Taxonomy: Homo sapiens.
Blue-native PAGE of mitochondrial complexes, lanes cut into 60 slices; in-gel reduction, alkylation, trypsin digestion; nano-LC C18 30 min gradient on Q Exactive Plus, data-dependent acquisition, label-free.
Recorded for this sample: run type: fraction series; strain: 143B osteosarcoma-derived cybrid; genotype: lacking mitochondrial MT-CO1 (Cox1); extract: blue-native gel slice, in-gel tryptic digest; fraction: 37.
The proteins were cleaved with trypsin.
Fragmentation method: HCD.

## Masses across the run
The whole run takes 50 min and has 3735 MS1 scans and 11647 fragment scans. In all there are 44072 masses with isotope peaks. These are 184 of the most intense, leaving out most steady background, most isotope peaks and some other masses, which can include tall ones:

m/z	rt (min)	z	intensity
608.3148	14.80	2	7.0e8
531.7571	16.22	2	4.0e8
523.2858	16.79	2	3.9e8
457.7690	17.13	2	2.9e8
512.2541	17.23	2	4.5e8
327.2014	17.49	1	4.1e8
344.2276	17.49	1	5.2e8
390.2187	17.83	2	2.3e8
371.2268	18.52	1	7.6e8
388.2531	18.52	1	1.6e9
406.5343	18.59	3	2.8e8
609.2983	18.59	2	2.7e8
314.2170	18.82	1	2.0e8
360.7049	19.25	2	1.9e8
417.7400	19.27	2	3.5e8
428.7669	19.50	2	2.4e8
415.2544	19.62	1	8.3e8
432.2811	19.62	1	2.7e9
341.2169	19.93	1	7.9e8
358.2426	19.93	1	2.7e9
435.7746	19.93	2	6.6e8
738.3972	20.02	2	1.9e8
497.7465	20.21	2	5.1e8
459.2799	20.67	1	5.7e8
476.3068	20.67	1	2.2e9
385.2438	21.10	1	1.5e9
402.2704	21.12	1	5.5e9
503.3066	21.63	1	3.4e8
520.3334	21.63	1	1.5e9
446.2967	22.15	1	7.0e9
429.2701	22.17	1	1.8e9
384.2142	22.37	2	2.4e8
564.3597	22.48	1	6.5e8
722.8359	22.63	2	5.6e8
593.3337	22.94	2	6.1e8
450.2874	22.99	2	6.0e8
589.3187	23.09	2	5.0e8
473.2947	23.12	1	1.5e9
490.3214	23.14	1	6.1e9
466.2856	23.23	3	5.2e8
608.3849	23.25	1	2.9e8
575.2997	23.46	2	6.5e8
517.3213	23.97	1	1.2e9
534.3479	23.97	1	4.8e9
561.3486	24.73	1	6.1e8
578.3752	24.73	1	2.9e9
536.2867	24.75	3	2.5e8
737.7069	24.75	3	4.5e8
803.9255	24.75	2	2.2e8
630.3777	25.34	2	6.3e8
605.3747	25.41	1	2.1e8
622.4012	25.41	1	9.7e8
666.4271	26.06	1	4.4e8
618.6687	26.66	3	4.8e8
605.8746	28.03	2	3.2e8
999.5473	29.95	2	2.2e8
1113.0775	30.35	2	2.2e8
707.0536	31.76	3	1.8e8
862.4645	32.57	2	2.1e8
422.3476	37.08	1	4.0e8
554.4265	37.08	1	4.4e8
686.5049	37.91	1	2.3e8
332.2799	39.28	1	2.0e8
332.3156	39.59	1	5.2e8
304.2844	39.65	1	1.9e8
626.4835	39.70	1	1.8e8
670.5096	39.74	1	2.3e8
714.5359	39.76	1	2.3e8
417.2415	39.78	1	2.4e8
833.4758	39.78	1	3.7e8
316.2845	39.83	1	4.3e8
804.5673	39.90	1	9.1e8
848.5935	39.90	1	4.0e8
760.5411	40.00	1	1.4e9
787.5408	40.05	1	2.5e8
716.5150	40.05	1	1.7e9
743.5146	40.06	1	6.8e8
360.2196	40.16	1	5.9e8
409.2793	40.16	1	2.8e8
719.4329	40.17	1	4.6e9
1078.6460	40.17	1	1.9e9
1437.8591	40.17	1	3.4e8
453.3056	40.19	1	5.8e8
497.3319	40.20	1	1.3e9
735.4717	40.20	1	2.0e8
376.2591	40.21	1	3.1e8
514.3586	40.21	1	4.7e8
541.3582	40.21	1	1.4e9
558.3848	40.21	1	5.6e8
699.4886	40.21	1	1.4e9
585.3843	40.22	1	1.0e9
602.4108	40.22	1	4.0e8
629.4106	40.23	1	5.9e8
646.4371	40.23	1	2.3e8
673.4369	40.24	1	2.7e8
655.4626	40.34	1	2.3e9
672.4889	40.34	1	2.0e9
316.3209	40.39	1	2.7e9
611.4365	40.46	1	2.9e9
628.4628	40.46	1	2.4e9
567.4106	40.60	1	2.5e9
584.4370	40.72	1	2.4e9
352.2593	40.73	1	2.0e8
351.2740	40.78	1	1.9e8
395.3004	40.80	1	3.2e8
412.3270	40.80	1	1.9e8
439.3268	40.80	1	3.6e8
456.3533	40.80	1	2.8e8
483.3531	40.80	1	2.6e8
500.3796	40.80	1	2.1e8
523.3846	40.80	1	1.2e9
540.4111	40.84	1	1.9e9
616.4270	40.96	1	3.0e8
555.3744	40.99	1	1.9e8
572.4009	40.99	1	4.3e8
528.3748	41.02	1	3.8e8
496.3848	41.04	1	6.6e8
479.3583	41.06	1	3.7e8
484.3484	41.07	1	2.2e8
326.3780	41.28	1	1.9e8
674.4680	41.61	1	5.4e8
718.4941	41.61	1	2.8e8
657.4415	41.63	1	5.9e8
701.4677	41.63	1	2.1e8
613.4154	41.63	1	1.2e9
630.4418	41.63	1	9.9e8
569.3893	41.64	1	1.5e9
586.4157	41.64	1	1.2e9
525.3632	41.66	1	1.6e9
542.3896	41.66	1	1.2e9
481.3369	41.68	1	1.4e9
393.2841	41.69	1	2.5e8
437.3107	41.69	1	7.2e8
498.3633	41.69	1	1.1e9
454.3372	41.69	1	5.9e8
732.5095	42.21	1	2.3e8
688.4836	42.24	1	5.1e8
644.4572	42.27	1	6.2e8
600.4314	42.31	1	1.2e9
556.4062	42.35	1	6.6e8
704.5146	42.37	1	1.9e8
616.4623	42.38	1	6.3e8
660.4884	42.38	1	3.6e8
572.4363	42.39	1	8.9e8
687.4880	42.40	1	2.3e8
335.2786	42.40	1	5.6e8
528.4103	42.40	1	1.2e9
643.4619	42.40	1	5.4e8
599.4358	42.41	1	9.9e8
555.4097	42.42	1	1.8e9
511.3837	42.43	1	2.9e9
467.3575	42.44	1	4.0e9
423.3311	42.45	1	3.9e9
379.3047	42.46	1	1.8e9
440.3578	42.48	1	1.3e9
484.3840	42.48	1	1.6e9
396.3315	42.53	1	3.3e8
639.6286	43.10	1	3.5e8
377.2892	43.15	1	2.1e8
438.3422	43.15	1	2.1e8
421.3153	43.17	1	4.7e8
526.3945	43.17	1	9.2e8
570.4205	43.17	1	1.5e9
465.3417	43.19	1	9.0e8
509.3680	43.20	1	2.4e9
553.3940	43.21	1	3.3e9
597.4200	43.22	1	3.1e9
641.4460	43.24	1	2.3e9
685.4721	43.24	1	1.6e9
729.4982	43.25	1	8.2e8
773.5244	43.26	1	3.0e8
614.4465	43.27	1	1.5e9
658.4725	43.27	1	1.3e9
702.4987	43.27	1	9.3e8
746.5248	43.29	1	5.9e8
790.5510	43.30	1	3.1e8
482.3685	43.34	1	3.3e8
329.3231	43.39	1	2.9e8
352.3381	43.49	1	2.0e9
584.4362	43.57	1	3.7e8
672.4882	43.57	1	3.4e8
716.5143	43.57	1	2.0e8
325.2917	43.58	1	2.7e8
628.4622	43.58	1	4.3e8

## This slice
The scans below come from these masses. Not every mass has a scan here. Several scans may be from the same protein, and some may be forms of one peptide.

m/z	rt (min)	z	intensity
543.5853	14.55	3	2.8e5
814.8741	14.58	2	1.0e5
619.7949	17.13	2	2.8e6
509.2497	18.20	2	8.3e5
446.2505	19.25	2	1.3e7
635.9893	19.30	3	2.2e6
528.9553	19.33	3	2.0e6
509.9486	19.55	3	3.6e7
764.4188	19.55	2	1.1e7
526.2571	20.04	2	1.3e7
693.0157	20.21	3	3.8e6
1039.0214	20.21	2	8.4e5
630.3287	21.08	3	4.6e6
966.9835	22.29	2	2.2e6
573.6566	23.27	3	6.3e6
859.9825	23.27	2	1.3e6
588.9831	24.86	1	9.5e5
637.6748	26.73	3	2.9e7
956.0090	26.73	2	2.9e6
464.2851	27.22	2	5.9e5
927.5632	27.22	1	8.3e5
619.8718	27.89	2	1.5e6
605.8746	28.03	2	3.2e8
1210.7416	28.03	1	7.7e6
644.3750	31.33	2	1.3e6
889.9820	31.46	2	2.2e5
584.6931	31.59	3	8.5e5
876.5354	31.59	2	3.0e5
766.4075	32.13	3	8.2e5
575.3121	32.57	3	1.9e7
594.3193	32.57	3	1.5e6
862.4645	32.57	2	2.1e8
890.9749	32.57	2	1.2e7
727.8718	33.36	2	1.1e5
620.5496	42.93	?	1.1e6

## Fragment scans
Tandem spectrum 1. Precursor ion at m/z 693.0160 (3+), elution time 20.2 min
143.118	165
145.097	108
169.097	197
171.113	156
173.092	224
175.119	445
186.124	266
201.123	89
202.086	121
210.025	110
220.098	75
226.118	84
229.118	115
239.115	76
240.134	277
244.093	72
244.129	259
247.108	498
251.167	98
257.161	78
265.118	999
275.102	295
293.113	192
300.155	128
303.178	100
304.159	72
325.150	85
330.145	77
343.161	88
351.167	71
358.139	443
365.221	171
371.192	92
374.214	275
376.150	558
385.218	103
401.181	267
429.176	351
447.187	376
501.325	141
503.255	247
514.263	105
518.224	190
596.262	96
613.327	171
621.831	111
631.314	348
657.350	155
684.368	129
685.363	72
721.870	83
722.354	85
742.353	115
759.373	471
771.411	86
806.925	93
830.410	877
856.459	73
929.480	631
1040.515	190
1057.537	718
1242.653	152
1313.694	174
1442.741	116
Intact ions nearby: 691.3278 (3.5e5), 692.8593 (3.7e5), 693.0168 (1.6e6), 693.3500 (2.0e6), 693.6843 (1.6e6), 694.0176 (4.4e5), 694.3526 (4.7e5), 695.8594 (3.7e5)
Call: EYTAAVEAK[Carbamidomethyl]QVAQQEAQR
Match confidence: 0.90
Source protein: Prohibitin-2 (PHB2, Q99623)
Marked peaks:
143.12	int. AV-CO
145.10	int. TA-CO
171.11	int. AV
173.09	int. TA
175.12	y(1)
201.12	int. VE-CO
226.12	int. TAA-H2O
229.12	int. VE
244.13	int. TAA
257.16	int. AK[Carbamidomethyl]
265.12	a(2)
275.10	b(2)-H2O
293.11	b(2)
300.16	int. AVE
303.18	y(2)
371.19	int. AAVE
374.21	y(3)
376.15	b(3)-H2O
385.22	int. AK[Carbamidomethyl]Q
447.19	b(4)-H2O
503.26	y(4)
514.26	int. EAK[Carbamidomethyl]Q
518.22	b(5)-H2O
621.83	y(10)²⁺
631.31	y(5)
657.35	y(11)²⁺
721.87	y(12)²⁺
742.35	y(6)-NH3
759.37	y(6)
771.41	y(13)²⁺
806.93	y(14)²⁺
830.41	y(7)
929.48	y(8)
1040.52	y(9)-NH3
1057.54	y(9)
1242.65	y(10)
1313.69	y(11)
1442.74	y(12)

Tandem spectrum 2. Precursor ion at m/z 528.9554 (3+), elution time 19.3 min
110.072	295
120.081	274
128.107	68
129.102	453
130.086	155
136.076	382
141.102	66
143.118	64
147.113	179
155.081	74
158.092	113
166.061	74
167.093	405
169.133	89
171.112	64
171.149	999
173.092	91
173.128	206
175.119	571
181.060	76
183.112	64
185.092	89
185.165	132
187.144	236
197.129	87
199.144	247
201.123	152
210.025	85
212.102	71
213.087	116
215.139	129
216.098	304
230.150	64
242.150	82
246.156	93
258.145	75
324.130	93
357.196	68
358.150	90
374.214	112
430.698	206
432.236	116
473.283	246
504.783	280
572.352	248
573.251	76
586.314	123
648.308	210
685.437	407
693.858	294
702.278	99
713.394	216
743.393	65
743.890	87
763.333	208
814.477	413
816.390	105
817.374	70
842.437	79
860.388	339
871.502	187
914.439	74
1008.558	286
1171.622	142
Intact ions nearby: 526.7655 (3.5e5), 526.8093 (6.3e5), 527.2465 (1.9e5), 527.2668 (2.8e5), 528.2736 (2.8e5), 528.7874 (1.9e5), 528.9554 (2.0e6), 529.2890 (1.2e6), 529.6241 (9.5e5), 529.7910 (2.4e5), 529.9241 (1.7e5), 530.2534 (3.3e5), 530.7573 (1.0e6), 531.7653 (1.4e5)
Call: VVSQYH[Carbamidomethyl]ELVVQAR
Match confidence: 0.60
Also possible: VVSQYHE[Carbamidomethyl]LVVQAR (0.15); other (0.25)
Localization is not certain.
Source protein: MICOS complex subunit MIC60 (IMMT, Q16891), if the peptide is right
Marked peaks (top candidate):
110.07	immonium H
136.08	immonium Y
158.09	y(1)-NH3
171.15	a(2)
175.12	y(1)
199.14	b(2)
216.10	int. SQ
246.16	y(2)
324.13	int. H[Carbamidomethyl]E
358.15	int. YH[Carbamidomethyl]
374.21	y(3)
473.28	y(4)
504.78	y(8)²⁺
572.35	y(5)
586.31	y(9)²⁺
685.44	y(6)
693.86	y(11)²⁺
743.39	y(12)²⁺
743.89	y(12)²⁺ 13C
814.48	y(7)
1008.56	y(8)
1171.62	y(9)

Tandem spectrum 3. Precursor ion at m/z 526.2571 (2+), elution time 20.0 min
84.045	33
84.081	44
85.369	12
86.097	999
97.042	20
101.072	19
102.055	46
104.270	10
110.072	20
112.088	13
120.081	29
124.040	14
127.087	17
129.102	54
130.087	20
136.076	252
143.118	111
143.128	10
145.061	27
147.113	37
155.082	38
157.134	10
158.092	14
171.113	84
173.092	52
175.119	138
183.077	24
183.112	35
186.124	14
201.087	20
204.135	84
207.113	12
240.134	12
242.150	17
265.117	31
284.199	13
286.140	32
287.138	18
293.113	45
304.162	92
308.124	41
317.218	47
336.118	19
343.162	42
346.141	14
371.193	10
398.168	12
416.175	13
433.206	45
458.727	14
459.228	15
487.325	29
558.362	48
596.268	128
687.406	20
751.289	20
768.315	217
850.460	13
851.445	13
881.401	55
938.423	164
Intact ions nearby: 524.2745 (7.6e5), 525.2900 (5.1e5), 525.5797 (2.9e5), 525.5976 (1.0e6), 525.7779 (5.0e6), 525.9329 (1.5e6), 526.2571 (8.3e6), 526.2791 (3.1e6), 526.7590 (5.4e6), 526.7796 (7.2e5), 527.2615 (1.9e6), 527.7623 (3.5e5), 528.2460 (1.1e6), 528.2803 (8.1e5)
Call: LGLD[Carbamidomethyl]YEER
Match confidence: 0.90
Source protein: Prohibitin-2 (PHB2, Q99623)
Marked peaks:
84.05	immonium E-H2O
86.10	immonium L/I
102.06	immonium E
112.09	immonium R-NH3
136.08	immonium Y
143.12	a(2)
158.09	y(1)-NH3
171.11	b(2)
175.12	y(1)
265.12	int. YE-CO
284.20	b(3)
286.14	int. LD[Carbamidomethyl]
287.14	y(2)-NH3
293.11	int. YE
304.16	y(2)
308.12	int. D[Carbamidomethyl]Y-CO
336.12	int. D[Carbamidomethyl]Y
343.16	int. GLD[Carbamidomethyl]
416.18	y(3)-NH3
433.21	y(3)
596.27	y(4)
751.29	y(5)-NH3
768.32	y(5)
881.40	y(6)
938.42	y(7)

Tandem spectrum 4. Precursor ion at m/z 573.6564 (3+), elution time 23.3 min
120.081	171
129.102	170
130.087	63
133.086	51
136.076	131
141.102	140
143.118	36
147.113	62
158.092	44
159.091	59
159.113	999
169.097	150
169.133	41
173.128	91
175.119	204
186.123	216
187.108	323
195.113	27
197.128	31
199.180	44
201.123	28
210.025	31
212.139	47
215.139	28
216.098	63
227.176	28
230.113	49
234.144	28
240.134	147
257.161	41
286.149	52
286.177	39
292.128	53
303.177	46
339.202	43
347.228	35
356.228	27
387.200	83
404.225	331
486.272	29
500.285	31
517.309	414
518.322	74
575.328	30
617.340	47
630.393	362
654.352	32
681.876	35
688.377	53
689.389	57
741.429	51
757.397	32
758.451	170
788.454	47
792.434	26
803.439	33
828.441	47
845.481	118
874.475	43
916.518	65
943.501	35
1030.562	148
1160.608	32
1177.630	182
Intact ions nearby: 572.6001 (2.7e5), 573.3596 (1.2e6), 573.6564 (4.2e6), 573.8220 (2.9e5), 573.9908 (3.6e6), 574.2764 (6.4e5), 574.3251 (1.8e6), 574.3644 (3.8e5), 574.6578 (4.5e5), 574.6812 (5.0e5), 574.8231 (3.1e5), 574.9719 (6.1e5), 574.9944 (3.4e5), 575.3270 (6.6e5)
Call: SVVAK[Carbamidomethyl]FNASQLITQR
Match confidence: 0.90
Source protein: Prohibitin-2 (PHB2, Q99623)
Marked peaks:
120.08	immonium F
158.09	y(1)-NH3
159.11	a(2)
169.10	b(2)-H2O
175.12	y(1)
187.11	b(2)
197.13	int. IT-H2O
199.18	int. LI-CO
215.14	int. IT
216.10	int. SQ
227.18	int. LI
230.11	int. TQ
257.16	int. AK[Carbamidomethyl]
286.15	y(2)-NH3
286.18	b(3)
303.18	y(2)
339.20	b(4)-H2O
356.23	int. VAK[Carbamidomethyl]
387.20	y(3)-NH3
404.23	y(3)
500.29	y(4)-NH3
517.31	y(4)
630.39	y(5)
681.88	y(11)²⁺
741.43	y(6)-NH3
758.45	y(6)
803.44	b(7)
845.48	y(7)
874.48	b(8)
916.52	y(8)
943.50	b(9)-H2O
1030.56	y(9)
1160.61	y(10)-NH3
1177.63	y(10)

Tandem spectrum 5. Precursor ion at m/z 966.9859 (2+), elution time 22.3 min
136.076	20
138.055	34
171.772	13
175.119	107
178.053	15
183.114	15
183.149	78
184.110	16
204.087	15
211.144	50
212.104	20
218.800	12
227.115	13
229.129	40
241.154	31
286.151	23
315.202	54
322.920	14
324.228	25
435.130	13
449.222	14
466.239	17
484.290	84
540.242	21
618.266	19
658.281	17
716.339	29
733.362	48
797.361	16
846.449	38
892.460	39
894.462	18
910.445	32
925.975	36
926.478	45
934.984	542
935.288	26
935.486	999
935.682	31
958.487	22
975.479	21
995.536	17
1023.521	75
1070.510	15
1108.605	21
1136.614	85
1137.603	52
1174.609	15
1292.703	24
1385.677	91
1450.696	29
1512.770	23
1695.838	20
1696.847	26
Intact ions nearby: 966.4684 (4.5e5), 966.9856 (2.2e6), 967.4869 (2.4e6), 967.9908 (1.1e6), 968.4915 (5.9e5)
Call: [Formyl]-VLSRPNAQELPSM[Oxidation]YQR
Match confidence: 0.35
Also possible: other (0.65)
Source protein: Prohibitin-2 (PHB2, Q99623), if the peptide is right
Marked peaks:
136.08	immonium Y
175.12	y(1)
241.15	b(2)
286.15	y(2)-NH3
466.24	y(3)
484.29	b(4)
716.34	y(12)-H2O²⁺
733.36	y(6)-CH4SO
797.36	y(6)
846.45	y(7)-CH4SO
910.45	y(7)
934.98	precursor-CH4SO²⁺
935.49	precursor-CH4SO²⁺ 13C
1023.52	b(9)
1108.61	a(10)
1136.61	b(10)
1385.68	y(12)-CH4SO
1450.70	b(13)-NH3

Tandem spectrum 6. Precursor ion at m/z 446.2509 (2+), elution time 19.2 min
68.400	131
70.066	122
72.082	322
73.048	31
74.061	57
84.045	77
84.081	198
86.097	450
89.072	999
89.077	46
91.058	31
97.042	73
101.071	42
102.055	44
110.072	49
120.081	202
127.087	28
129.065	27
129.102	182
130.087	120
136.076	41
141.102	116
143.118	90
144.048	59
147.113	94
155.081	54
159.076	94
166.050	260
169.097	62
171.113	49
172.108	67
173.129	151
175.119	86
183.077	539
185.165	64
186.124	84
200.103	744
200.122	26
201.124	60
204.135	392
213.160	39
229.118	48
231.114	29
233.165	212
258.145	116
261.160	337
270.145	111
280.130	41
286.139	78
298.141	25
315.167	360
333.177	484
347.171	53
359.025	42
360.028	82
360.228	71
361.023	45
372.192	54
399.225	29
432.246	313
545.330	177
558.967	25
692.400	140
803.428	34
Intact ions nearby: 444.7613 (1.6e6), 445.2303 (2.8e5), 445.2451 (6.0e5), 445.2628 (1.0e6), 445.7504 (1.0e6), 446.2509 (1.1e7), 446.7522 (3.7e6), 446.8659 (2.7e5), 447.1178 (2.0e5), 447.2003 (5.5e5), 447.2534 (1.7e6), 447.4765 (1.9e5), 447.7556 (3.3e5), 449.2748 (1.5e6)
Call: AQFLVE[Carbamidomethyl]K
Match confidence: 0.75
Also possible: other (0.25)
Source protein: Prohibitin-2 (PHB2, Q99623), if the peptide is right
Marked peaks:
72.08	immonium V
84.05	immonium Q-NH3
84.08	immonium K-NH3
86.10	immonium L/I
101.07	immonium Q
120.08	immonium F
129.10	y(1)-H2O
130.09	y(1)-NH3
147.11	y(1)
172.11	a(2)
183.08	b(2)-NH3
185.17	int. LV-CO
200.10	b(2)
213.16	int. LV
233.17	int. FL-CO
258.15	int. VE[Carbamidomethyl]-CO
261.16	int. FL
286.14	int. VE[Carbamidomethyl]
315.17	y(2)-H2O
333.18	y(2)
347.17	b(3)
360.23	int. FLV
399.23	int. LVE[Carbamidomethyl]
432.25	y(3)
545.33	y(4)
692.40	y(5)
803.43	y(6)-NH3

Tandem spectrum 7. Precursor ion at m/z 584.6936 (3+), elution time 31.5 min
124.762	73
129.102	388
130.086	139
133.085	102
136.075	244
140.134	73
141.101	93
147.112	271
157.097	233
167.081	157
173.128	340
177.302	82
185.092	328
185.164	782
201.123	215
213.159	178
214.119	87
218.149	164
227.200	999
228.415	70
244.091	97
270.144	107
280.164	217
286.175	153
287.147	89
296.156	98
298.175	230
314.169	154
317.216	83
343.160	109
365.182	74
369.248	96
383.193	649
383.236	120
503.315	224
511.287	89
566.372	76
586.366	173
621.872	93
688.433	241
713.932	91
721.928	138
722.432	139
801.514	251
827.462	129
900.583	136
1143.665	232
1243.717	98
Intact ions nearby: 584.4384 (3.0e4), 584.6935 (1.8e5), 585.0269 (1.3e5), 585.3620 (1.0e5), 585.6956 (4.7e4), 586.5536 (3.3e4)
Call: VLPSIVNEVLK[Carbamidomethyl]SVVAK
Match confidence: 0.90
Source protein: Prohibitin-2 (PHB2, Q99623)
Marked peaks:
129.10	y(1)-H2O
130.09	y(1)-NH3
147.11	y(1)
185.16	a(2)
201.12	y(2)-NH3
213.16	b(2)
218.15	y(2)
280.16	int. LPS-H2O
286.18	int. SVV
298.18	int. LPS
317.22	y(3)
343.16	int. VNE
503.32	y(5)
511.29	int. PSIVN
621.87	y(11)²⁺
688.43	y(6)
721.93	y(13)²⁺
722.43	y(13)²⁺ 13C
801.51	y(7)
900.58	y(8)
1143.67	y(10)

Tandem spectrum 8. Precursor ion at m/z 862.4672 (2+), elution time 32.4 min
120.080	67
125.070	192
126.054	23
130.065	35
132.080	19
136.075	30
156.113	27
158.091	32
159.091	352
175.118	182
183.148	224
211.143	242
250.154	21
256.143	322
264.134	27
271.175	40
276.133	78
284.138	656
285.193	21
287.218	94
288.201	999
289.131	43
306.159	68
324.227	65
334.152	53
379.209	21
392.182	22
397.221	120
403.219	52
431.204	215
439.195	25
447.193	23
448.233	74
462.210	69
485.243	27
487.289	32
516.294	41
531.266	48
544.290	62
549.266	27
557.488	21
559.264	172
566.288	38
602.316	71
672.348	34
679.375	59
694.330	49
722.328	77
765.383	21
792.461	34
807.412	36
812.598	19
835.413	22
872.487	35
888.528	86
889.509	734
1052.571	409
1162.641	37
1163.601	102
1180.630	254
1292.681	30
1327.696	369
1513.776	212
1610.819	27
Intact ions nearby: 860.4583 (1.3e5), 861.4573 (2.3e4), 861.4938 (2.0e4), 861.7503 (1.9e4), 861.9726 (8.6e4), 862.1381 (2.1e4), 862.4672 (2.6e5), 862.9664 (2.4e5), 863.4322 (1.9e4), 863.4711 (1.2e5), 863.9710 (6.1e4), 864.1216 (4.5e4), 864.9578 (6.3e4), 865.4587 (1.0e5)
Call: IPWFQYPIIYDIR
Match confidence: 0.99
Source protein: Prohibitin-2 (PHB2, Q99623)
Marked peaks:
120.08	immonium F
136.08	immonium Y
158.09	y(1)-NH3
159.09	immonium W
175.12	y(1)
183.15	a(2)
211.14	b(2)
256.14	int. PW-CO
271.18	y(2)-NH3
276.13	int. FQ
284.14	int. PW
288.20	y(2)
306.16	int. WF-CO
324.23	int. PII
334.15	int. WF
379.21	b(3)-H2O
392.18	int. IYD
397.22	b(3)
431.20	int. PWF
439.20	int. FQY
462.21	int. WFQ
487.29	int. YPII
516.29	a(4)
544.29	b(4)
549.27	y(4)-NH3
559.26	int. PWFQ
566.29	y(4)
602.32	int. PIIYD
672.35	b(5)
679.38	y(5)
722.33	int. PWFQY
792.46	y(6)
807.41	a(6)
835.41	b(6)
872.49	y(7)-NH3
889.51	y(7)
1052.57	y(8)
1163.60	y(9)-NH3
1180.63	y(9)
1327.70	y(10)
1513.78	y(11)
1610.82	y(12)

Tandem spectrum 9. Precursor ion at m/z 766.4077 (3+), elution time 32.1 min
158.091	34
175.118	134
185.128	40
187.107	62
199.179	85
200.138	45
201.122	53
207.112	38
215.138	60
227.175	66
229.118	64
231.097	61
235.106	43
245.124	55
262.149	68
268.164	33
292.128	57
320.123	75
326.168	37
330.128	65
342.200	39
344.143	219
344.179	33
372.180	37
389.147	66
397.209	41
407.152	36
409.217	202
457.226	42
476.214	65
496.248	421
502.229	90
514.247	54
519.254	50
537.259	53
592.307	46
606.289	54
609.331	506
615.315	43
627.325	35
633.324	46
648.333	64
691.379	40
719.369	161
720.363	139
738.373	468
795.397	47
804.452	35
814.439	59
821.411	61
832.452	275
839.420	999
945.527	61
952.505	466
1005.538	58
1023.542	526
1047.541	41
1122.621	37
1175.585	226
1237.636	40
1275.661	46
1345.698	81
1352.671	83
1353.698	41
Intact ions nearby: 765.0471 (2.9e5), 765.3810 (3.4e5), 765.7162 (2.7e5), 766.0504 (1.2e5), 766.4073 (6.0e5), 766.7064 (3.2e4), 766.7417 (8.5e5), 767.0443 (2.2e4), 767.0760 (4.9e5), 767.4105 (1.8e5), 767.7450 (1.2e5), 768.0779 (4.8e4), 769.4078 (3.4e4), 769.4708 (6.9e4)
Call: AKD[Carbamidomethyl]FSLILDDVAITELSFSR
Match confidence: 0.55
Also possible: [Carbamidomethyl]-AKDFSLILDDVAITELSFSR (0.15); other (0.30)
Localization is not certain.
Source protein: Prohibitin-2 (PHB2, Q99623), if the peptide is right
Marked peaks (top candidate):
158.09	y(1)-NH3
175.12	y(1)
185.13	int. AI
199.18	int. LI-CO
200.14	b(2)
201.12	int. SL
207.11	int. FS-CO
215.14	int. IT
227.18	int. LI
229.12	int. LD
231.10	int. TE
235.11	int. FS
245.12	y(2)-NH3
262.15	y(2)
292.13	int. D[Carbamidomethyl]F-CO
320.12	int. D[Carbamidomethyl]F
326.17	int. ITE-H2O
330.13	int. DDV
342.20	int. ILD
344.14	int. LDD
344.18	int. ITE
389.15	int. D[Carbamidomethyl]FS-H2O
407.15	int. D[Carbamidomethyl]FS
409.22	y(3)
457.23	int. ILDD
496.25	y(4)
502.23	b(4)-NH3
519.25	b(4)
592.31	y(5)-NH3
606.29	b(5)
609.33	y(5)
719.37	b(6)
720.36	y(6)-H2O
738.37	y(6)
804.45	a(7)
814.44	b(7)-H2O
821.41	y(7)-H2O
832.45	b(7)
839.42	y(7)
945.53	b(8)
952.51	y(8)
1005.54	y(9)-H2O
1023.54	y(9)
1175.59	b(10)
1237.64	y(11)
1345.70	b(12)
1352.67	y(12)

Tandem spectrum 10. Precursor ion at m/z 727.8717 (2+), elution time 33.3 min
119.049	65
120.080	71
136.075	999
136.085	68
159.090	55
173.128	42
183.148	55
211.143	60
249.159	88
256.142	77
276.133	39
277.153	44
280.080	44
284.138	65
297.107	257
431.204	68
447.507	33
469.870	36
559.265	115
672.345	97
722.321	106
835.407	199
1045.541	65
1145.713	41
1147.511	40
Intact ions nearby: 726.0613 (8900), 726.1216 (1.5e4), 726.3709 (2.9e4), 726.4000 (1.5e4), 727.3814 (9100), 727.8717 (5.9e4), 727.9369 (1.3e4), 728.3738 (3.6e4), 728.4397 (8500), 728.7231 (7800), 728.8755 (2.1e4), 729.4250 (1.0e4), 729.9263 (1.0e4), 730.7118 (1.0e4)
Compared with scan 8, the neutral mass is about 269.19 Da lighter. Recurring here: scan 8's b(2), b(5) and b(6).
Call: IPWFQYPIIYD
Match confidence: 0.99
Source protein: Prohibitin-2 (PHB2, Q99623)
Marked peaks:
120.08	immonium F
136.08	immonium Y
159.09	immonium W
183.15	a(2)
211.14	b(2)
249.16	int. IY-CO
256.14	int. PW-CO
276.13	int. FQ
277.15	int. IY
284.14	int. PW
297.11	y(2)
431.20	int. PWF
559.27	int. PWFQ
672.35	b(5)
722.32	int. PWFQY
835.41	b(6)
1045.54	b(8)

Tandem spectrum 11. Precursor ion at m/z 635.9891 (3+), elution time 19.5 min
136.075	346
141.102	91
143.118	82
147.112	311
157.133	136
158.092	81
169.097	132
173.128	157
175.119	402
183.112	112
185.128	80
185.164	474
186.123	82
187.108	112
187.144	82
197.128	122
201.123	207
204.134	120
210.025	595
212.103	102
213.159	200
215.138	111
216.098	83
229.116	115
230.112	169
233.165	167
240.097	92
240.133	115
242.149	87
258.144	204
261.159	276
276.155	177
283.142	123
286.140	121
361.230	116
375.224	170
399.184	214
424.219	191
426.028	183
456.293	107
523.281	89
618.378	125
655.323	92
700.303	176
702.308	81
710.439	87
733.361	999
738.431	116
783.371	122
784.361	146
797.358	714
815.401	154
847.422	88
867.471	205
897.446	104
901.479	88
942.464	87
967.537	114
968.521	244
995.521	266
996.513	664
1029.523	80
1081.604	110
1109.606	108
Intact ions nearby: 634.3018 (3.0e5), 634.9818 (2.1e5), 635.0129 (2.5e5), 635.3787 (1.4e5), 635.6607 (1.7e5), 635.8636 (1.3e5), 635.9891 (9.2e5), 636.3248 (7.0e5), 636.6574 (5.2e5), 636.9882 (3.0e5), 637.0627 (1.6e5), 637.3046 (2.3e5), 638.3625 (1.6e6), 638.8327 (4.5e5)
Call: VLSRPNAQ[Deamidated]ELPSM[Oxidation]YQR
Match confidence: 0.70
Also possible: VLSRPN[Deamidated]AQELPSM[Oxidation]YQR (0.25)
Localization is not certain.
Source protein: Prohibitin-2 (PHB2, Q99623)
Marked peaks (top candidate):
136.08	immonium Y
158.09	y(1)-NH3
175.12	y(1)
185.16	a(2)
213.16	b(2)
283.14	int. PNA
399.18	y(6)²⁺
456.29	b(4)
700.30	y(5)
733.36	y(6)-CH4SO
738.43	b(7)
797.36	y(6)
867.47	b(8)
968.52	a(9)
996.51	b(9)
1081.60	a(10)
1109.61	b(10)

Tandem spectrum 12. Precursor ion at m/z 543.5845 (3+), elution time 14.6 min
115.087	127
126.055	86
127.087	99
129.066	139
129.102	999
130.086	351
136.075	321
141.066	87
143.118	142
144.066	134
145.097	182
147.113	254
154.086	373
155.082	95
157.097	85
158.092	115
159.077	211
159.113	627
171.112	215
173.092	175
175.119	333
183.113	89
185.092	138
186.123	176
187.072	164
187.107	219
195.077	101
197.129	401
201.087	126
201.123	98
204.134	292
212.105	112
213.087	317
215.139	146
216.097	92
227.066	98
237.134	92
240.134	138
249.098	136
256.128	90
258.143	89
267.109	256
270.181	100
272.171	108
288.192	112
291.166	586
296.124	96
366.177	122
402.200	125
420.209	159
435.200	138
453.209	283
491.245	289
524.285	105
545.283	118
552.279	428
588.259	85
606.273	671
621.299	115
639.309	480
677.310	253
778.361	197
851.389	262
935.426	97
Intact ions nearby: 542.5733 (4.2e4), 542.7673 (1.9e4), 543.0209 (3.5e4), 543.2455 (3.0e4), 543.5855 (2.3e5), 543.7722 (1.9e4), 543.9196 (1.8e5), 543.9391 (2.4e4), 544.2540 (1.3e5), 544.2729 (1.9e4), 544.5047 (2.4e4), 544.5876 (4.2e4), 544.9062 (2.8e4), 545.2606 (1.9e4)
Call: SVEHVSPDTADAESGK
Match confidence: 0.99
Source protein: RB1-inducible coiled-coil protein 1 (RB1CC1, Q8TDY2)
Marked peaks:
129.10	y(1)-H2O
130.09	y(1)-NH3
145.10	int. TA-CO
147.11	y(1)
155.08	int. TA-H2O
157.10	int. SP-CO
159.08	int. AD-CO
159.11	a(2)
173.09	int. TA
185.09	int. SP
186.12	y(2)-H2O
187.07	int. AD
187.11	b(2)
201.09	int. AE
204.13	y(2)
213.09	int. PD
237.13	int. HV
249.10	int. EH-H2O
267.11	int. EH
291.17	y(3)
366.18	int. VEH
402.20	y(4)-H2O
420.21	y(4)
435.20	b(4)-H2O
453.21	b(4)
491.25	y(5)
524.29	a(5)
552.28	b(5)
588.26	y(6)-H2O
606.27	y(6)
621.30	b(6)-H2O
639.31	b(6)
677.31	y(7)
778.36	y(8)
851.39	b(8)

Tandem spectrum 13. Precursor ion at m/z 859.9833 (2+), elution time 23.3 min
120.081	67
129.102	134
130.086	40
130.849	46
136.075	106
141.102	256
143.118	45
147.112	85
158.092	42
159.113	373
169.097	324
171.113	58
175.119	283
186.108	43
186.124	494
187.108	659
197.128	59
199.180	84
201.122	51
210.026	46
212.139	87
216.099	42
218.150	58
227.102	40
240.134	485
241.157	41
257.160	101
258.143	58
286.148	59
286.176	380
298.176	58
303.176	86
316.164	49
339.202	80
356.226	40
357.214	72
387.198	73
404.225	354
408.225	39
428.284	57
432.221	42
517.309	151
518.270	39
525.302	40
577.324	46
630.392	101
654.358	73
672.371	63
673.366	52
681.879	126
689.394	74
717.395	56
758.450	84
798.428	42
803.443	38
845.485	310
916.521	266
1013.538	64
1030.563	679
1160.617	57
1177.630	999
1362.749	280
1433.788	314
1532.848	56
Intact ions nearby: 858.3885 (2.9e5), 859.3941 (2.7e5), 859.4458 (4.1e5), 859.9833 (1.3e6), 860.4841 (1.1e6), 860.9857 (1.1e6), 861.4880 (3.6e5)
The same neutral mass as scan 4, in a different charge state and at about the same time. Shared peaks include that scan's y(4), y(5), y(6), y(7), y(8), y(9), y(10) and y(11)²⁺.
Call: SVVAK[Carbamidomethyl]FNASQLITQR
Match confidence: 0.90
Source protein: Prohibitin-2 (PHB2, Q99623)
Marked peaks:
120.08	immonium F
143.12	int. VA-CO
158.09	y(1)-NH3
159.11	a(2)
169.10	b(2)-H2O
171.11	int. VA
175.12	y(1)
187.11	b(2)
216.10	int. SQ
257.16	int. AK[Carbamidomethyl]
286.15	y(2)-NH3
286.18	b(3)
303.18	y(2)
339.20	b(4)-H2O
356.23	int. VAK[Carbamidomethyl]
357.21	b(4)
387.20	y(3)-NH3
404.23	y(3)
517.31	y(4)
518.27	int. AK[Carbamidomethyl]FN
525.30	b(5)-NH3
630.39	y(5)
672.37	b(6)-NH3
673.37	y(11)-NH3²⁺
681.88	y(11)²⁺
689.39	b(6)
717.40	y(12)²⁺
758.45	y(6)
803.44	b(7)
845.49	y(7)
916.52	y(8)
1013.54	y(9)-NH3
1030.56	y(9)
1160.62	y(10)-NH3
1177.63	y(10)
1362.75	y(11)
1433.79	y(12)
1532.85	y(13)

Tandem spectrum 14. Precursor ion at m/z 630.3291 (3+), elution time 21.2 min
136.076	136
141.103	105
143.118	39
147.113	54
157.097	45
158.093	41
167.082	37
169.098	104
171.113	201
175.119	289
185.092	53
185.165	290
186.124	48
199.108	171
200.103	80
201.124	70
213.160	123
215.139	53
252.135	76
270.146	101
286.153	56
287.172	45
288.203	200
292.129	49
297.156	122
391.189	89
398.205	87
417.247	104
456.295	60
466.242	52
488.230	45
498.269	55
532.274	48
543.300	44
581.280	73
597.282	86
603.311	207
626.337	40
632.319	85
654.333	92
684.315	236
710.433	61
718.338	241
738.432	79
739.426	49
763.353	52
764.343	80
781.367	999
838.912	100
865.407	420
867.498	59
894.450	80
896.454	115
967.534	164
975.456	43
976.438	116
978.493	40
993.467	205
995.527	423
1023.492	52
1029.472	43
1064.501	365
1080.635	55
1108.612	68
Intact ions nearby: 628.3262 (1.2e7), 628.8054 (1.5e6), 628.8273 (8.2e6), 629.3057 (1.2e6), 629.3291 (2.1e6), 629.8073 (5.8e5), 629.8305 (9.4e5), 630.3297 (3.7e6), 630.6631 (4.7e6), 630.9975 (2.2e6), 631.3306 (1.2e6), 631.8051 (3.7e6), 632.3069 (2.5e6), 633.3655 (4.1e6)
Call: VLSRPNAQELPSMYQR
Match confidence: 0.99
Source protein: Prohibitin-2 (PHB2, Q99623)
Marked peaks:
136.08	immonium Y
157.10	int. PS-CO
158.09	y(1)-NH3
167.08	int. PS-H2O
175.12	y(1)
185.09	int. PS
185.17	a(2)
200.10	int. AQ
201.12	int. LS
213.16	b(2)
286.15	y(2)-NH3
292.13	int. YQ
391.19	y(6)²⁺
456.30	b(4)
466.24	y(3)
498.27	b(9)²⁺
597.28	y(4)
684.32	y(5)
710.43	a(7)
738.43	b(7)
763.35	y(6)-H2O
764.34	y(6)-NH3
781.37	y(6)
838.91	y(14)²⁺
894.45	y(7)
967.53	a(9)
978.49	b(9)-NH3
995.53	b(9)
1023.49	y(8)
1108.61	b(10)

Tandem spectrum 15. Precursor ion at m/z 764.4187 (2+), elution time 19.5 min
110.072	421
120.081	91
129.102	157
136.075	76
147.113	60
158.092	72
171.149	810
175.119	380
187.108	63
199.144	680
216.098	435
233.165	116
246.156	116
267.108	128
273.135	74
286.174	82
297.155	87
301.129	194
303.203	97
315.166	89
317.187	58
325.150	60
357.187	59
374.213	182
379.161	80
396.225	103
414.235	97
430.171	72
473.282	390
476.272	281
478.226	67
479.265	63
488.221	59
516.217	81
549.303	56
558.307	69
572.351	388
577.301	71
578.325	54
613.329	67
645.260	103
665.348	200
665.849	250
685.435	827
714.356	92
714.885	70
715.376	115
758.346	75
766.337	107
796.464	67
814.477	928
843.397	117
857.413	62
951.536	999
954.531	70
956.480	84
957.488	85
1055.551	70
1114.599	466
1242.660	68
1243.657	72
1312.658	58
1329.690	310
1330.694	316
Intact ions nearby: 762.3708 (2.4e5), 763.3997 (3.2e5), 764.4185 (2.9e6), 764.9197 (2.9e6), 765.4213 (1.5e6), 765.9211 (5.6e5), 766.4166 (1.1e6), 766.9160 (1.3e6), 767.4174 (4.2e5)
Call: VVSQYHELVVQAR
Match confidence: 0.99
Source protein: MICOS complex subunit MIC60 (IMMT, Q16891)
Marked peaks:
110.07	immonium H
136.08	immonium Y
158.09	y(1)-NH3
171.15	a(2)
175.12	y(1)
187.11	int. VS
199.14	b(2)
216.10	int. SQ
246.16	y(2)
267.11	int. HE
273.14	int. YH-CO
286.17	b(3)
297.16	int. VSQ-H2O
301.13	int. YH
315.17	int. VSQ
357.19	y(3)-NH3
374.21	y(3)
379.16	int. SQY
396.23	b(4)-H2O
414.24	b(4)
430.17	int. YHE
473.28	y(4)
476.27	y(8)²⁺
478.23	int. VSQY
516.22	int. SQYH
549.30	a(5)
572.35	y(5)
577.30	b(5)
665.35	y(11)²⁺
665.85	y(11)²⁺ 13C
685.44	y(6)
714.36	b(6)
714.89	y(12)²⁺
796.46	y(7)-H2O
814.48	y(7)
843.40	b(7)
951.54	y(8)
956.48	b(8)
957.49	b(8) 13C
1055.55	b(9)
1114.60	y(9)
1242.66	y(10)
1243.66	y(10) 13C
1312.66	y(11)-NH3
1329.69	y(11)
1330.69	y(11) 13C

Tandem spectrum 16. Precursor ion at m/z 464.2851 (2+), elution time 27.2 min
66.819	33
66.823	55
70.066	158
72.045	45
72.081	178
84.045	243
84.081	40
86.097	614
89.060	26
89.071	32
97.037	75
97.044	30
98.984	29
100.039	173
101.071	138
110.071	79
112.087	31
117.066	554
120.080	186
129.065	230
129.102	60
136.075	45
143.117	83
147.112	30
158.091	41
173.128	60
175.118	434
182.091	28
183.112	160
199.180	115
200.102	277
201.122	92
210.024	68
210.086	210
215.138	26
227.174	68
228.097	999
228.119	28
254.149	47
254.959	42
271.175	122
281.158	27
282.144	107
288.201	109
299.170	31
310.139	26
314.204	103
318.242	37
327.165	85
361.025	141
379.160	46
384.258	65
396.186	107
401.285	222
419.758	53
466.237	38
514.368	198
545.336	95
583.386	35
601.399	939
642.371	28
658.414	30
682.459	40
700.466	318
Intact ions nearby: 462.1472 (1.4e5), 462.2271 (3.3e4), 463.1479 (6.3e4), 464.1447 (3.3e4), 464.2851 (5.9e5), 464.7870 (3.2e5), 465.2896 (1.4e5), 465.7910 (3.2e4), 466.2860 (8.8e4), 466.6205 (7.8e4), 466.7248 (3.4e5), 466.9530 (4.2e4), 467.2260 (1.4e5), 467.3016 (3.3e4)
Call: [Formyl]-AQVSLLIR
Match confidence: 0.90
Source protein: Prohibitin-2 (PHB2, Q99623)
Marked peaks:
72.05	a(1)
72.08	immonium V
84.05	immonium Q-NH3
86.10	immonium L/I
100.04	b(1)
101.07	immonium Q
112.09	immonium R-NH3
158.09	y(1)-NH3
173.13	int. SL-CO
175.12	y(1)
183.11	int. SL-H2O
199.18	int. LL-CO
200.10	a(2)
201.12	int. SL
210.09	b(2)-H2O
227.17	int. LL
228.10	b(2)
271.18	y(2)-NH3
288.20	y(2)
299.17	a(3)
310.14	b(3)-NH3
314.20	int. SLL
327.17	b(3)
384.26	y(3)-NH3
396.19	b(4)-H2O
401.29	y(3)
514.37	y(4)
583.39	y(5)-H2O
601.40	y(5)
682.46	y(6)-H2O
700.47	y(6)

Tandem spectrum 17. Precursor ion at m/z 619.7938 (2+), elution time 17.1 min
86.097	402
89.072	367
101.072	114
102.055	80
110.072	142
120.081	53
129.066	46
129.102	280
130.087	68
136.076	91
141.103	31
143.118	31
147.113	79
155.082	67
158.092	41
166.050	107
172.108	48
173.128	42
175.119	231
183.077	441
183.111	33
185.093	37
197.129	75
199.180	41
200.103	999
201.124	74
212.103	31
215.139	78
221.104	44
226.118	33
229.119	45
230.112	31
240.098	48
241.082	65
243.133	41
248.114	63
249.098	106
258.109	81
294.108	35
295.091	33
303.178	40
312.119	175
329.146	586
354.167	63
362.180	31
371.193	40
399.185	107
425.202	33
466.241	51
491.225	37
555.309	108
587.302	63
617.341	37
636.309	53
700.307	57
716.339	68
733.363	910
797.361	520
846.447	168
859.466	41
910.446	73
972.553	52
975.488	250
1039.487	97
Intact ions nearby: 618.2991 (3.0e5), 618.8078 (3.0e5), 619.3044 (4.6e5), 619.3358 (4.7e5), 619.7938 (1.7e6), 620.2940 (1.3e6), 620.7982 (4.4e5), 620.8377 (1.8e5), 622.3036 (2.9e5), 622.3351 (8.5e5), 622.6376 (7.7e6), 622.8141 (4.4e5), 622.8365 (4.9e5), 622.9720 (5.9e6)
Call: AQELPSM[Oxidation]YQR
Match confidence: 0.99
Source protein: Prohibitin-2 (PHB2, Q99623)
Marked peaks:
86.10	immonium L/I
101.07	immonium Q
102.06	immonium E
136.08	immonium Y
158.09	y(1)-NH3
172.11	a(2)
175.12	y(1)
183.08	b(2)-NH3
185.09	int. PS
200.10	b(2)
215.14	int. EL-CO
230.11	int. QE-CO
240.10	int. QE-H2O
243.13	int. EL
258.11	int. QE
303.18	y(2)
312.12	b(3)-NH3
329.15	b(3)
371.19	int. QEL
399.19	y(6)²⁺
425.20	b(4)-NH3
466.24	y(3)
636.31	y(5)-CH4SO
700.31	y(5)
733.36	y(6)-CH4SO
797.36	y(6)
846.45	y(7)-CH4SO
910.45	y(7)
975.49	y(8)-CH4SO
1039.49	y(8)

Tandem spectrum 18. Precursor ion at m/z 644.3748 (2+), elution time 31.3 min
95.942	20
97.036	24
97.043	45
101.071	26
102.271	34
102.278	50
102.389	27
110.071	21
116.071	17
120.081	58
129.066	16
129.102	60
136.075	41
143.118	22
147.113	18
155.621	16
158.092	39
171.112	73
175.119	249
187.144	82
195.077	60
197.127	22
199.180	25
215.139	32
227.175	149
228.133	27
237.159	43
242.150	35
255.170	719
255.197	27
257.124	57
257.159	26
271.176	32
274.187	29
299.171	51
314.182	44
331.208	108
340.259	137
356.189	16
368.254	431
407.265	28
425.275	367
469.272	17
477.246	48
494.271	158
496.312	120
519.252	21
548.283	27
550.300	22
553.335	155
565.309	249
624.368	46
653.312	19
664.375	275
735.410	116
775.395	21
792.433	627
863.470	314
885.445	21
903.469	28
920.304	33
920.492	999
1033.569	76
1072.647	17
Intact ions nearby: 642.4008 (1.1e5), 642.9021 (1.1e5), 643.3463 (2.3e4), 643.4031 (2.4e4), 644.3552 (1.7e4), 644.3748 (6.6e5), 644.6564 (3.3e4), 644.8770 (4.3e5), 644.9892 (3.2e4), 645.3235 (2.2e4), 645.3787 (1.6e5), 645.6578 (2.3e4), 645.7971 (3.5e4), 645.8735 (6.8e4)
Call: [Formyl]-LLLGAGAVAYGVR
Match confidence: 0.90
Source protein: Prohibitin-2 (PHB2, Q99623)
Marked peaks:
101.07	int. GA-CO
129.07	int. GA
136.08	immonium Y
143.12	int. LG-CO
158.09	y(1)-NH3
171.11	int. LG
175.12	y(1)
227.18	a(2)
228.13	int. GAV
237.16	b(2)-H2O
242.15	int. LGA
255.17	b(2)
257.12	int. GAGA
257.16	y(2)-NH3
274.19	y(2)
299.17	int. LGAG
314.18	y(3)-NH3
331.21	y(3)
340.26	a(3)
368.25	b(3)
407.27	b(4)-H2O
425.28	b(4)
477.25	y(4)-NH3
494.27	y(4)
496.31	b(5)
548.28	y(5)-NH3
553.34	b(6)
565.31	y(5)
624.37	b(7)
664.38	y(6)
735.41	y(7)
792.43	y(8)
863.47	y(9)
903.47	y(10)-NH3
920.49	y(10)
1033.57	y(11)

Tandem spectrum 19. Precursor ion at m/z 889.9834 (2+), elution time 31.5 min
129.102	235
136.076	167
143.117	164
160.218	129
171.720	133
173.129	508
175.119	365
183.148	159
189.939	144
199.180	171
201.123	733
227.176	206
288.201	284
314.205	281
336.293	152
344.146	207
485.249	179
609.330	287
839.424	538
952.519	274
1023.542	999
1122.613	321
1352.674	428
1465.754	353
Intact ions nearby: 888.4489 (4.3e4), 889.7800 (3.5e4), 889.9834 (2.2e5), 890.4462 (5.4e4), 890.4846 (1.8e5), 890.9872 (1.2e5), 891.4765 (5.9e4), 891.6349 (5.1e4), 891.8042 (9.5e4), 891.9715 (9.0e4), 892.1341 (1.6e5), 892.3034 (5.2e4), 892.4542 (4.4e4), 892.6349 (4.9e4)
Call: SLILDDVAITELSFSR
Match confidence: 0.99
Source protein: Prohibitin-2 (PHB2, Q99623)
Marked peaks:
173.13	a(2)
175.12	y(1)
199.18	int. LI-CO
201.12	b(2)
227.18	int. LI
314.21	b(3)
344.15	int. LDD
609.33	y(5)
839.42	y(7)
952.52	y(8)
1023.54	y(9)
1122.61	y(10)
1352.67	y(12)
1465.75	y(13)

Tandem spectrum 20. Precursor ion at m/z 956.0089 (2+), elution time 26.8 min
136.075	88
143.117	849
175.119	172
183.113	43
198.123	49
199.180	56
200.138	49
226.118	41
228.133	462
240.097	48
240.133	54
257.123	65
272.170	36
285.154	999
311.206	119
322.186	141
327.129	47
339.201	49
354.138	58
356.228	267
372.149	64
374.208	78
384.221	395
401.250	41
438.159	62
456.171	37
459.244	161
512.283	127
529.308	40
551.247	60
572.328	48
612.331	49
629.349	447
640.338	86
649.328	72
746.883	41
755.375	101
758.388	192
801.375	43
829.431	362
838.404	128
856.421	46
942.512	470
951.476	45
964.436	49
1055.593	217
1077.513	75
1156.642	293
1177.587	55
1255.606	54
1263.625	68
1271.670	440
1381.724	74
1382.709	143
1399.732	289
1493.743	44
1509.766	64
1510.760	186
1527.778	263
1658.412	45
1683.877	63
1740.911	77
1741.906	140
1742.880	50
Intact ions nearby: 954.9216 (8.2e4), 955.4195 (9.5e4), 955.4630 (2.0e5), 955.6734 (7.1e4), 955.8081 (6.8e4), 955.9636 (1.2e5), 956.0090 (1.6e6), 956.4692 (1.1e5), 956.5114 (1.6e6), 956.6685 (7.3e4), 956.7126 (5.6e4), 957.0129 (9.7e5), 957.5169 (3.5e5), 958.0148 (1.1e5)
Call: [Carbamidomethyl]-IGGVQQDTILAEGLHFR
Match confidence: 0.90
Source protein: Prohibitin-2 (PHB2, Q99623)
Marked peaks:
143.12	a(1)
175.12	y(1)
200.14	a(2)
228.13	b(2)
257.12	int. QQ
285.15	b(3)
322.19	y(2)
356.23	a(4)
372.15	int. QQD
384.22	b(4)
459.24	y(3)
512.28	b(5)
572.33	y(4)
612.33	y(5)-NH3
629.35	y(5)
640.34	b(6)
755.38	b(7)
758.39	y(6)
829.43	y(7)
838.40	b(8)-H2O
856.42	b(8)
942.51	y(8)
951.48	b(9)-H2O
1055.59	y(9)
1156.64	y(10)
1271.67	y(11)
1381.72	y(12)-H2O
1382.71	y(12)-NH3
1399.73	y(12)
1509.77	y(13)-H2O
1510.76	y(13)-NH3
1527.78	y(13)
1683.88	y(15)
1740.91	y(16)
1741.91	y(16) 13C

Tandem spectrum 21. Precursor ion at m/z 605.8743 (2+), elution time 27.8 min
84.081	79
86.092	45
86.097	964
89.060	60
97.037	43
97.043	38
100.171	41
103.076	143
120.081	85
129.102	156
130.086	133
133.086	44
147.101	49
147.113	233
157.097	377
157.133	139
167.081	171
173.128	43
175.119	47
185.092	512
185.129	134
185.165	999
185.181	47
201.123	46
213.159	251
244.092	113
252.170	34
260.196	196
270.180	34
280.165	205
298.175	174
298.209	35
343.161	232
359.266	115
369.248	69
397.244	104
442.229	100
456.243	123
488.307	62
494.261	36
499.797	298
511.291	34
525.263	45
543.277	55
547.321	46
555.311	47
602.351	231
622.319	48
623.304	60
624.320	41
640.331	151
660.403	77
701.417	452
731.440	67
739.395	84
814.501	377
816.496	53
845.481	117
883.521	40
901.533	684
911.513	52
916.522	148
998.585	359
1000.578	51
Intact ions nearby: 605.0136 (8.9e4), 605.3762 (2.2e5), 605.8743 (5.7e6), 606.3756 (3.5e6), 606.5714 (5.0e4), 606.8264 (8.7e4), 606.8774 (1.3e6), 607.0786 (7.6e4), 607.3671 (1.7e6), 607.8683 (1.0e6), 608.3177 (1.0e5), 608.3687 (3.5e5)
Relative to scan 7, the neutral mass is about 541.32 Da lighter. Recurring here: scan 7's b(2) and y(1). Moved by the same mass: scan 7's y(7) to 260.20 (y(2) here), y(8) to 359.27 (y(3) here), y(10) to 602.35 (y(5) here).
Call: VLPSIVNEVLK
Match confidence: 0.99
Source protein: Prohibitin-2 (PHB2, Q99623)
Marked peaks:
84.08	immonium K-NH3
86.10	immonium L/I
129.10	y(1)-H2O
130.09	y(1)-NH3
147.11	y(1)
157.10	int. PS-CO
167.08	int. PS-H2O
173.13	int. SI-CO
185.09	int. PS
185.17	a(2)
201.12	int. SI
213.16	b(2)
244.09	int. NE
260.20	y(2)
280.17	int. LPS-H2O
298.18	int. LPS
343.16	int. VNE
359.27	y(3)
369.25	a(4)
397.24	b(4)
442.23	int. VNEV
456.24	int. IVNE
488.31	y(4)
499.80	y(9)²⁺
602.35	y(5)
640.33	int. PSIVNE
701.42	y(6)
814.50	y(7)
883.52	y(8)-H2O
901.53	y(8)
998.59	y(9)

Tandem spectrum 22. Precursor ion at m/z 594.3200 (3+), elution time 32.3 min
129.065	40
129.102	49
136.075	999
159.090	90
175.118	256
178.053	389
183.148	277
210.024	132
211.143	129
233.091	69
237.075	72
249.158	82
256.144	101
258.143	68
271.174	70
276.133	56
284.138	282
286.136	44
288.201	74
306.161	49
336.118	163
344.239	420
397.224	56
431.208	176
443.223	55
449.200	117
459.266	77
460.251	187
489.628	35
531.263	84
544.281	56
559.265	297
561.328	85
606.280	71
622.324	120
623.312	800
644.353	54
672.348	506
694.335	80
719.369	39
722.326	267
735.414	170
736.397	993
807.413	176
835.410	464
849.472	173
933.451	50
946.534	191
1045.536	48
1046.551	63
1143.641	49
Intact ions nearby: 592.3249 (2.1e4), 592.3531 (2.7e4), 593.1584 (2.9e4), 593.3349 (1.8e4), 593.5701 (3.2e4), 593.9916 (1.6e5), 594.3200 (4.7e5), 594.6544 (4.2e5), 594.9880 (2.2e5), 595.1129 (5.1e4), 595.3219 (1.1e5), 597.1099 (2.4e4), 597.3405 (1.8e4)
Compared with scan 8, the neutral mass is about 57.02 Da heavier. The peaks in common include that scan's b(2), b(3), b(5), b(6), y(1) and y(2). Shifted by that mass: scan 8's y(4) to 623.31, y(5) to 736.40, y(6) to 849.47, y(7) to 946.53.
Call: IPWFQYPIIYD[Carbamidomethyl]IR
Match confidence: 0.90
Source protein: Prohibitin-2 (PHB2, Q99623)
Marked peaks:
136.08	immonium Y
159.09	immonium W
175.12	y(1)
183.15	a(2)
211.14	b(2)
256.14	int. PW-CO
258.14	int. D[Carbamidomethyl]I-CO
271.17	y(2)-NH3
276.13	int. FQ
284.14	int. PW
286.14	int. D[Carbamidomethyl]I
288.20	y(2)
336.12	int. YD[Carbamidomethyl]
397.22	b(3)
431.21	int. PWF
443.22	y(3)-NH3
449.20	int. IYD[Carbamidomethyl]
460.25	y(3)
559.27	int. PWFQ
606.28	y(4)-NH3
623.31	y(4)
644.35	a(5)
672.35	b(5)
719.37	y(5)-NH3
722.33	int. PWFQY
736.40	y(5)
807.41	a(6)
835.41	b(6)
849.47	y(6)
946.53	y(7)
1045.54	b(8)

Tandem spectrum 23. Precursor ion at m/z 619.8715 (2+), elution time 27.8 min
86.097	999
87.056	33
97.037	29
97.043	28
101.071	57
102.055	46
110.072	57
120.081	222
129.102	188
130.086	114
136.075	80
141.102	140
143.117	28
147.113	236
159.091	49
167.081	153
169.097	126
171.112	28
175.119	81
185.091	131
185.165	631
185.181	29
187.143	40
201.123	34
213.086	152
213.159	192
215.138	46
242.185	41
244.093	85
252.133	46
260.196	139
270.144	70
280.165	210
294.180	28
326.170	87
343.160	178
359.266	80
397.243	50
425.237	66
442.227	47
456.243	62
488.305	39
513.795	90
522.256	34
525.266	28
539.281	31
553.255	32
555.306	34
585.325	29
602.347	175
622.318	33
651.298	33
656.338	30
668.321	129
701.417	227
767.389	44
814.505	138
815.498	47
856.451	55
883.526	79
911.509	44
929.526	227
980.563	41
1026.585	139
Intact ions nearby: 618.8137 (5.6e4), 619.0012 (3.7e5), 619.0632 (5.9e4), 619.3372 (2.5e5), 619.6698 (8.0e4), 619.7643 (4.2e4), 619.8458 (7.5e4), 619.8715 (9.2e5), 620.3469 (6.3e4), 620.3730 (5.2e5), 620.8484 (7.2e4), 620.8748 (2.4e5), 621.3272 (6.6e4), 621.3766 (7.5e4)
Relative to scan 21, the neutral mass is about 27.99 Da heavier. The peaks in common include that scan's b(2), y(1), y(2), y(3), y(4), y(5), y(6) and y(7). Shifted by that mass, divided by the ion's charge: that scan's b(4) to 425.24, y(8) to 929.53, y(9) to 1026.59, y(9)²⁺ to 513.80.
Call: VLPS[Formyl]IVNEVLK
Match confidence: 0.90
Source protein: Prohibitin-2 (PHB2, Q99623)
Marked peaks:
86.10	immonium L/I
87.06	immonium N
102.06	immonium E
129.10	y(1)-H2O
130.09	y(1)-NH3
147.11	y(1)
185.09	int. PS[Formyl]-CO
185.17	a(2)
213.09	int. PS[Formyl]
213.16	b(2)
242.19	y(2)-H2O
244.09	int. NE
260.20	y(2)
326.17	int. LPS[Formyl]
343.16	int. VNE
359.27	y(3)
397.24	a(4)
425.24	b(4)
442.23	int. S[Formyl]IVN
456.24	int. IVNE
488.31	y(4)
513.80	y(9)²⁺
539.28	int. PS[Formyl]IVN
585.33	y(5)-NH3
602.35	y(5)
668.32	int. PS[Formyl]IVNE
701.42	y(6)
814.51	y(7)
911.51	y(8)-H2O
929.53	y(8)
1026.59	y(9)

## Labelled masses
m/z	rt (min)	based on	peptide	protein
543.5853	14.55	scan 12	SVEHVSPDTADAESGK	RB1CC1
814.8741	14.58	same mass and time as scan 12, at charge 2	SVEHVSPDTADAESGK	RB1CC1
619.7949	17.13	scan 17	AQELPSM[Oxidation]YQR	PHB2
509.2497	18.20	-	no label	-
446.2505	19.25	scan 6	AQFLVE[Carbamidomethyl]K (uncertain)	PHB2, if the peptide is right
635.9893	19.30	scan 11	VLSRPNAQ[Deamidated]ELPSM[Oxidation]YQR (site uncertain)	PHB2
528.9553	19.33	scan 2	VVSQYH[Carbamidomethyl]ELVVQAR (uncertain)	IMMT, if the peptide is right
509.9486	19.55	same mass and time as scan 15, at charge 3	VVSQYHELVVQAR	IMMT
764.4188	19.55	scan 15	VVSQYHELVVQAR	IMMT
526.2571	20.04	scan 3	LGLD[Carbamidomethyl]YEER	PHB2
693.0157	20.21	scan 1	EYTAAVEAK[Carbamidomethyl]QVAQQEAQR	PHB2
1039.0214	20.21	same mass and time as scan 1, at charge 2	EYTAAVEAK[Carbamidomethyl]QVAQQEAQR	PHB2
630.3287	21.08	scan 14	VLSRPNAQELPSMYQR	PHB2
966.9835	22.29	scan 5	[Formyl]-VLSRPNAQELPSM[Oxidation]YQR (only a guess)	PHB2, if the peptide is right
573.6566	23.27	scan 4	SVVAK[Carbamidomethyl]FNASQLITQR	PHB2
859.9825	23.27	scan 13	SVVAK[Carbamidomethyl]FNASQLITQR	PHB2
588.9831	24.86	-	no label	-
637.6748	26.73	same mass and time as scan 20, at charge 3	[Carbamidomethyl]-IGGVQQDTILAEGLHFR	PHB2
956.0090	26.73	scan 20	[Carbamidomethyl]-IGGVQQDTILAEGLHFR	PHB2
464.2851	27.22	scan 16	[Formyl]-AQVSLLIR	PHB2
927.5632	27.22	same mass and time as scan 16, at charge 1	[Formyl]-AQVSLLIR	PHB2
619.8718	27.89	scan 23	VLPS[Formyl]IVNEVLK	PHB2
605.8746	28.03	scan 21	VLPSIVNEVLK	PHB2
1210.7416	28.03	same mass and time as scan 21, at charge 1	VLPSIVNEVLK	PHB2
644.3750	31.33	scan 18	[Formyl]-LLLGAGAVAYGVR	PHB2
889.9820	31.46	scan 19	SLILDDVAITELSFSR	PHB2
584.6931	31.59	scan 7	VLPSIVNEVLK[Carbamidomethyl]SVVAK	PHB2
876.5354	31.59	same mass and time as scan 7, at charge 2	VLPSIVNEVLK[Carbamidomethyl]SVVAK	PHB2
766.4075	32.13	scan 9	AKD[Carbamidomethyl]FSLILDDVAITELSFSR (uncertain)	PHB2, if the peptide is right
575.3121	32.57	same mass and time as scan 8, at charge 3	IPWFQYPIIYDIR	PHB2
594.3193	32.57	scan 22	IPWFQYPIIYD[Carbamidomethyl]IR	PHB2
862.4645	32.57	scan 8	IPWFQYPIIYDIR	PHB2
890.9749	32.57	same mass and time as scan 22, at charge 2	IPWFQYPIIYD[Carbamidomethyl]IR	PHB2
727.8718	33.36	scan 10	IPWFQYPIIYD	PHB2
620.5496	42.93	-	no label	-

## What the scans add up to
- Scans 1, 3, 4, 7, 8, 10, 11, 13, 14, 16, 17, 18, 19, 20, 21, 22 and 23: 13 peptides of Prohibitin-2 (PHB2, Q99623). These scans cover residues 25-37, 55-84, 108-165 and 176-209 of its 299 residues. Scans 5, 6 and 9 may belong here too.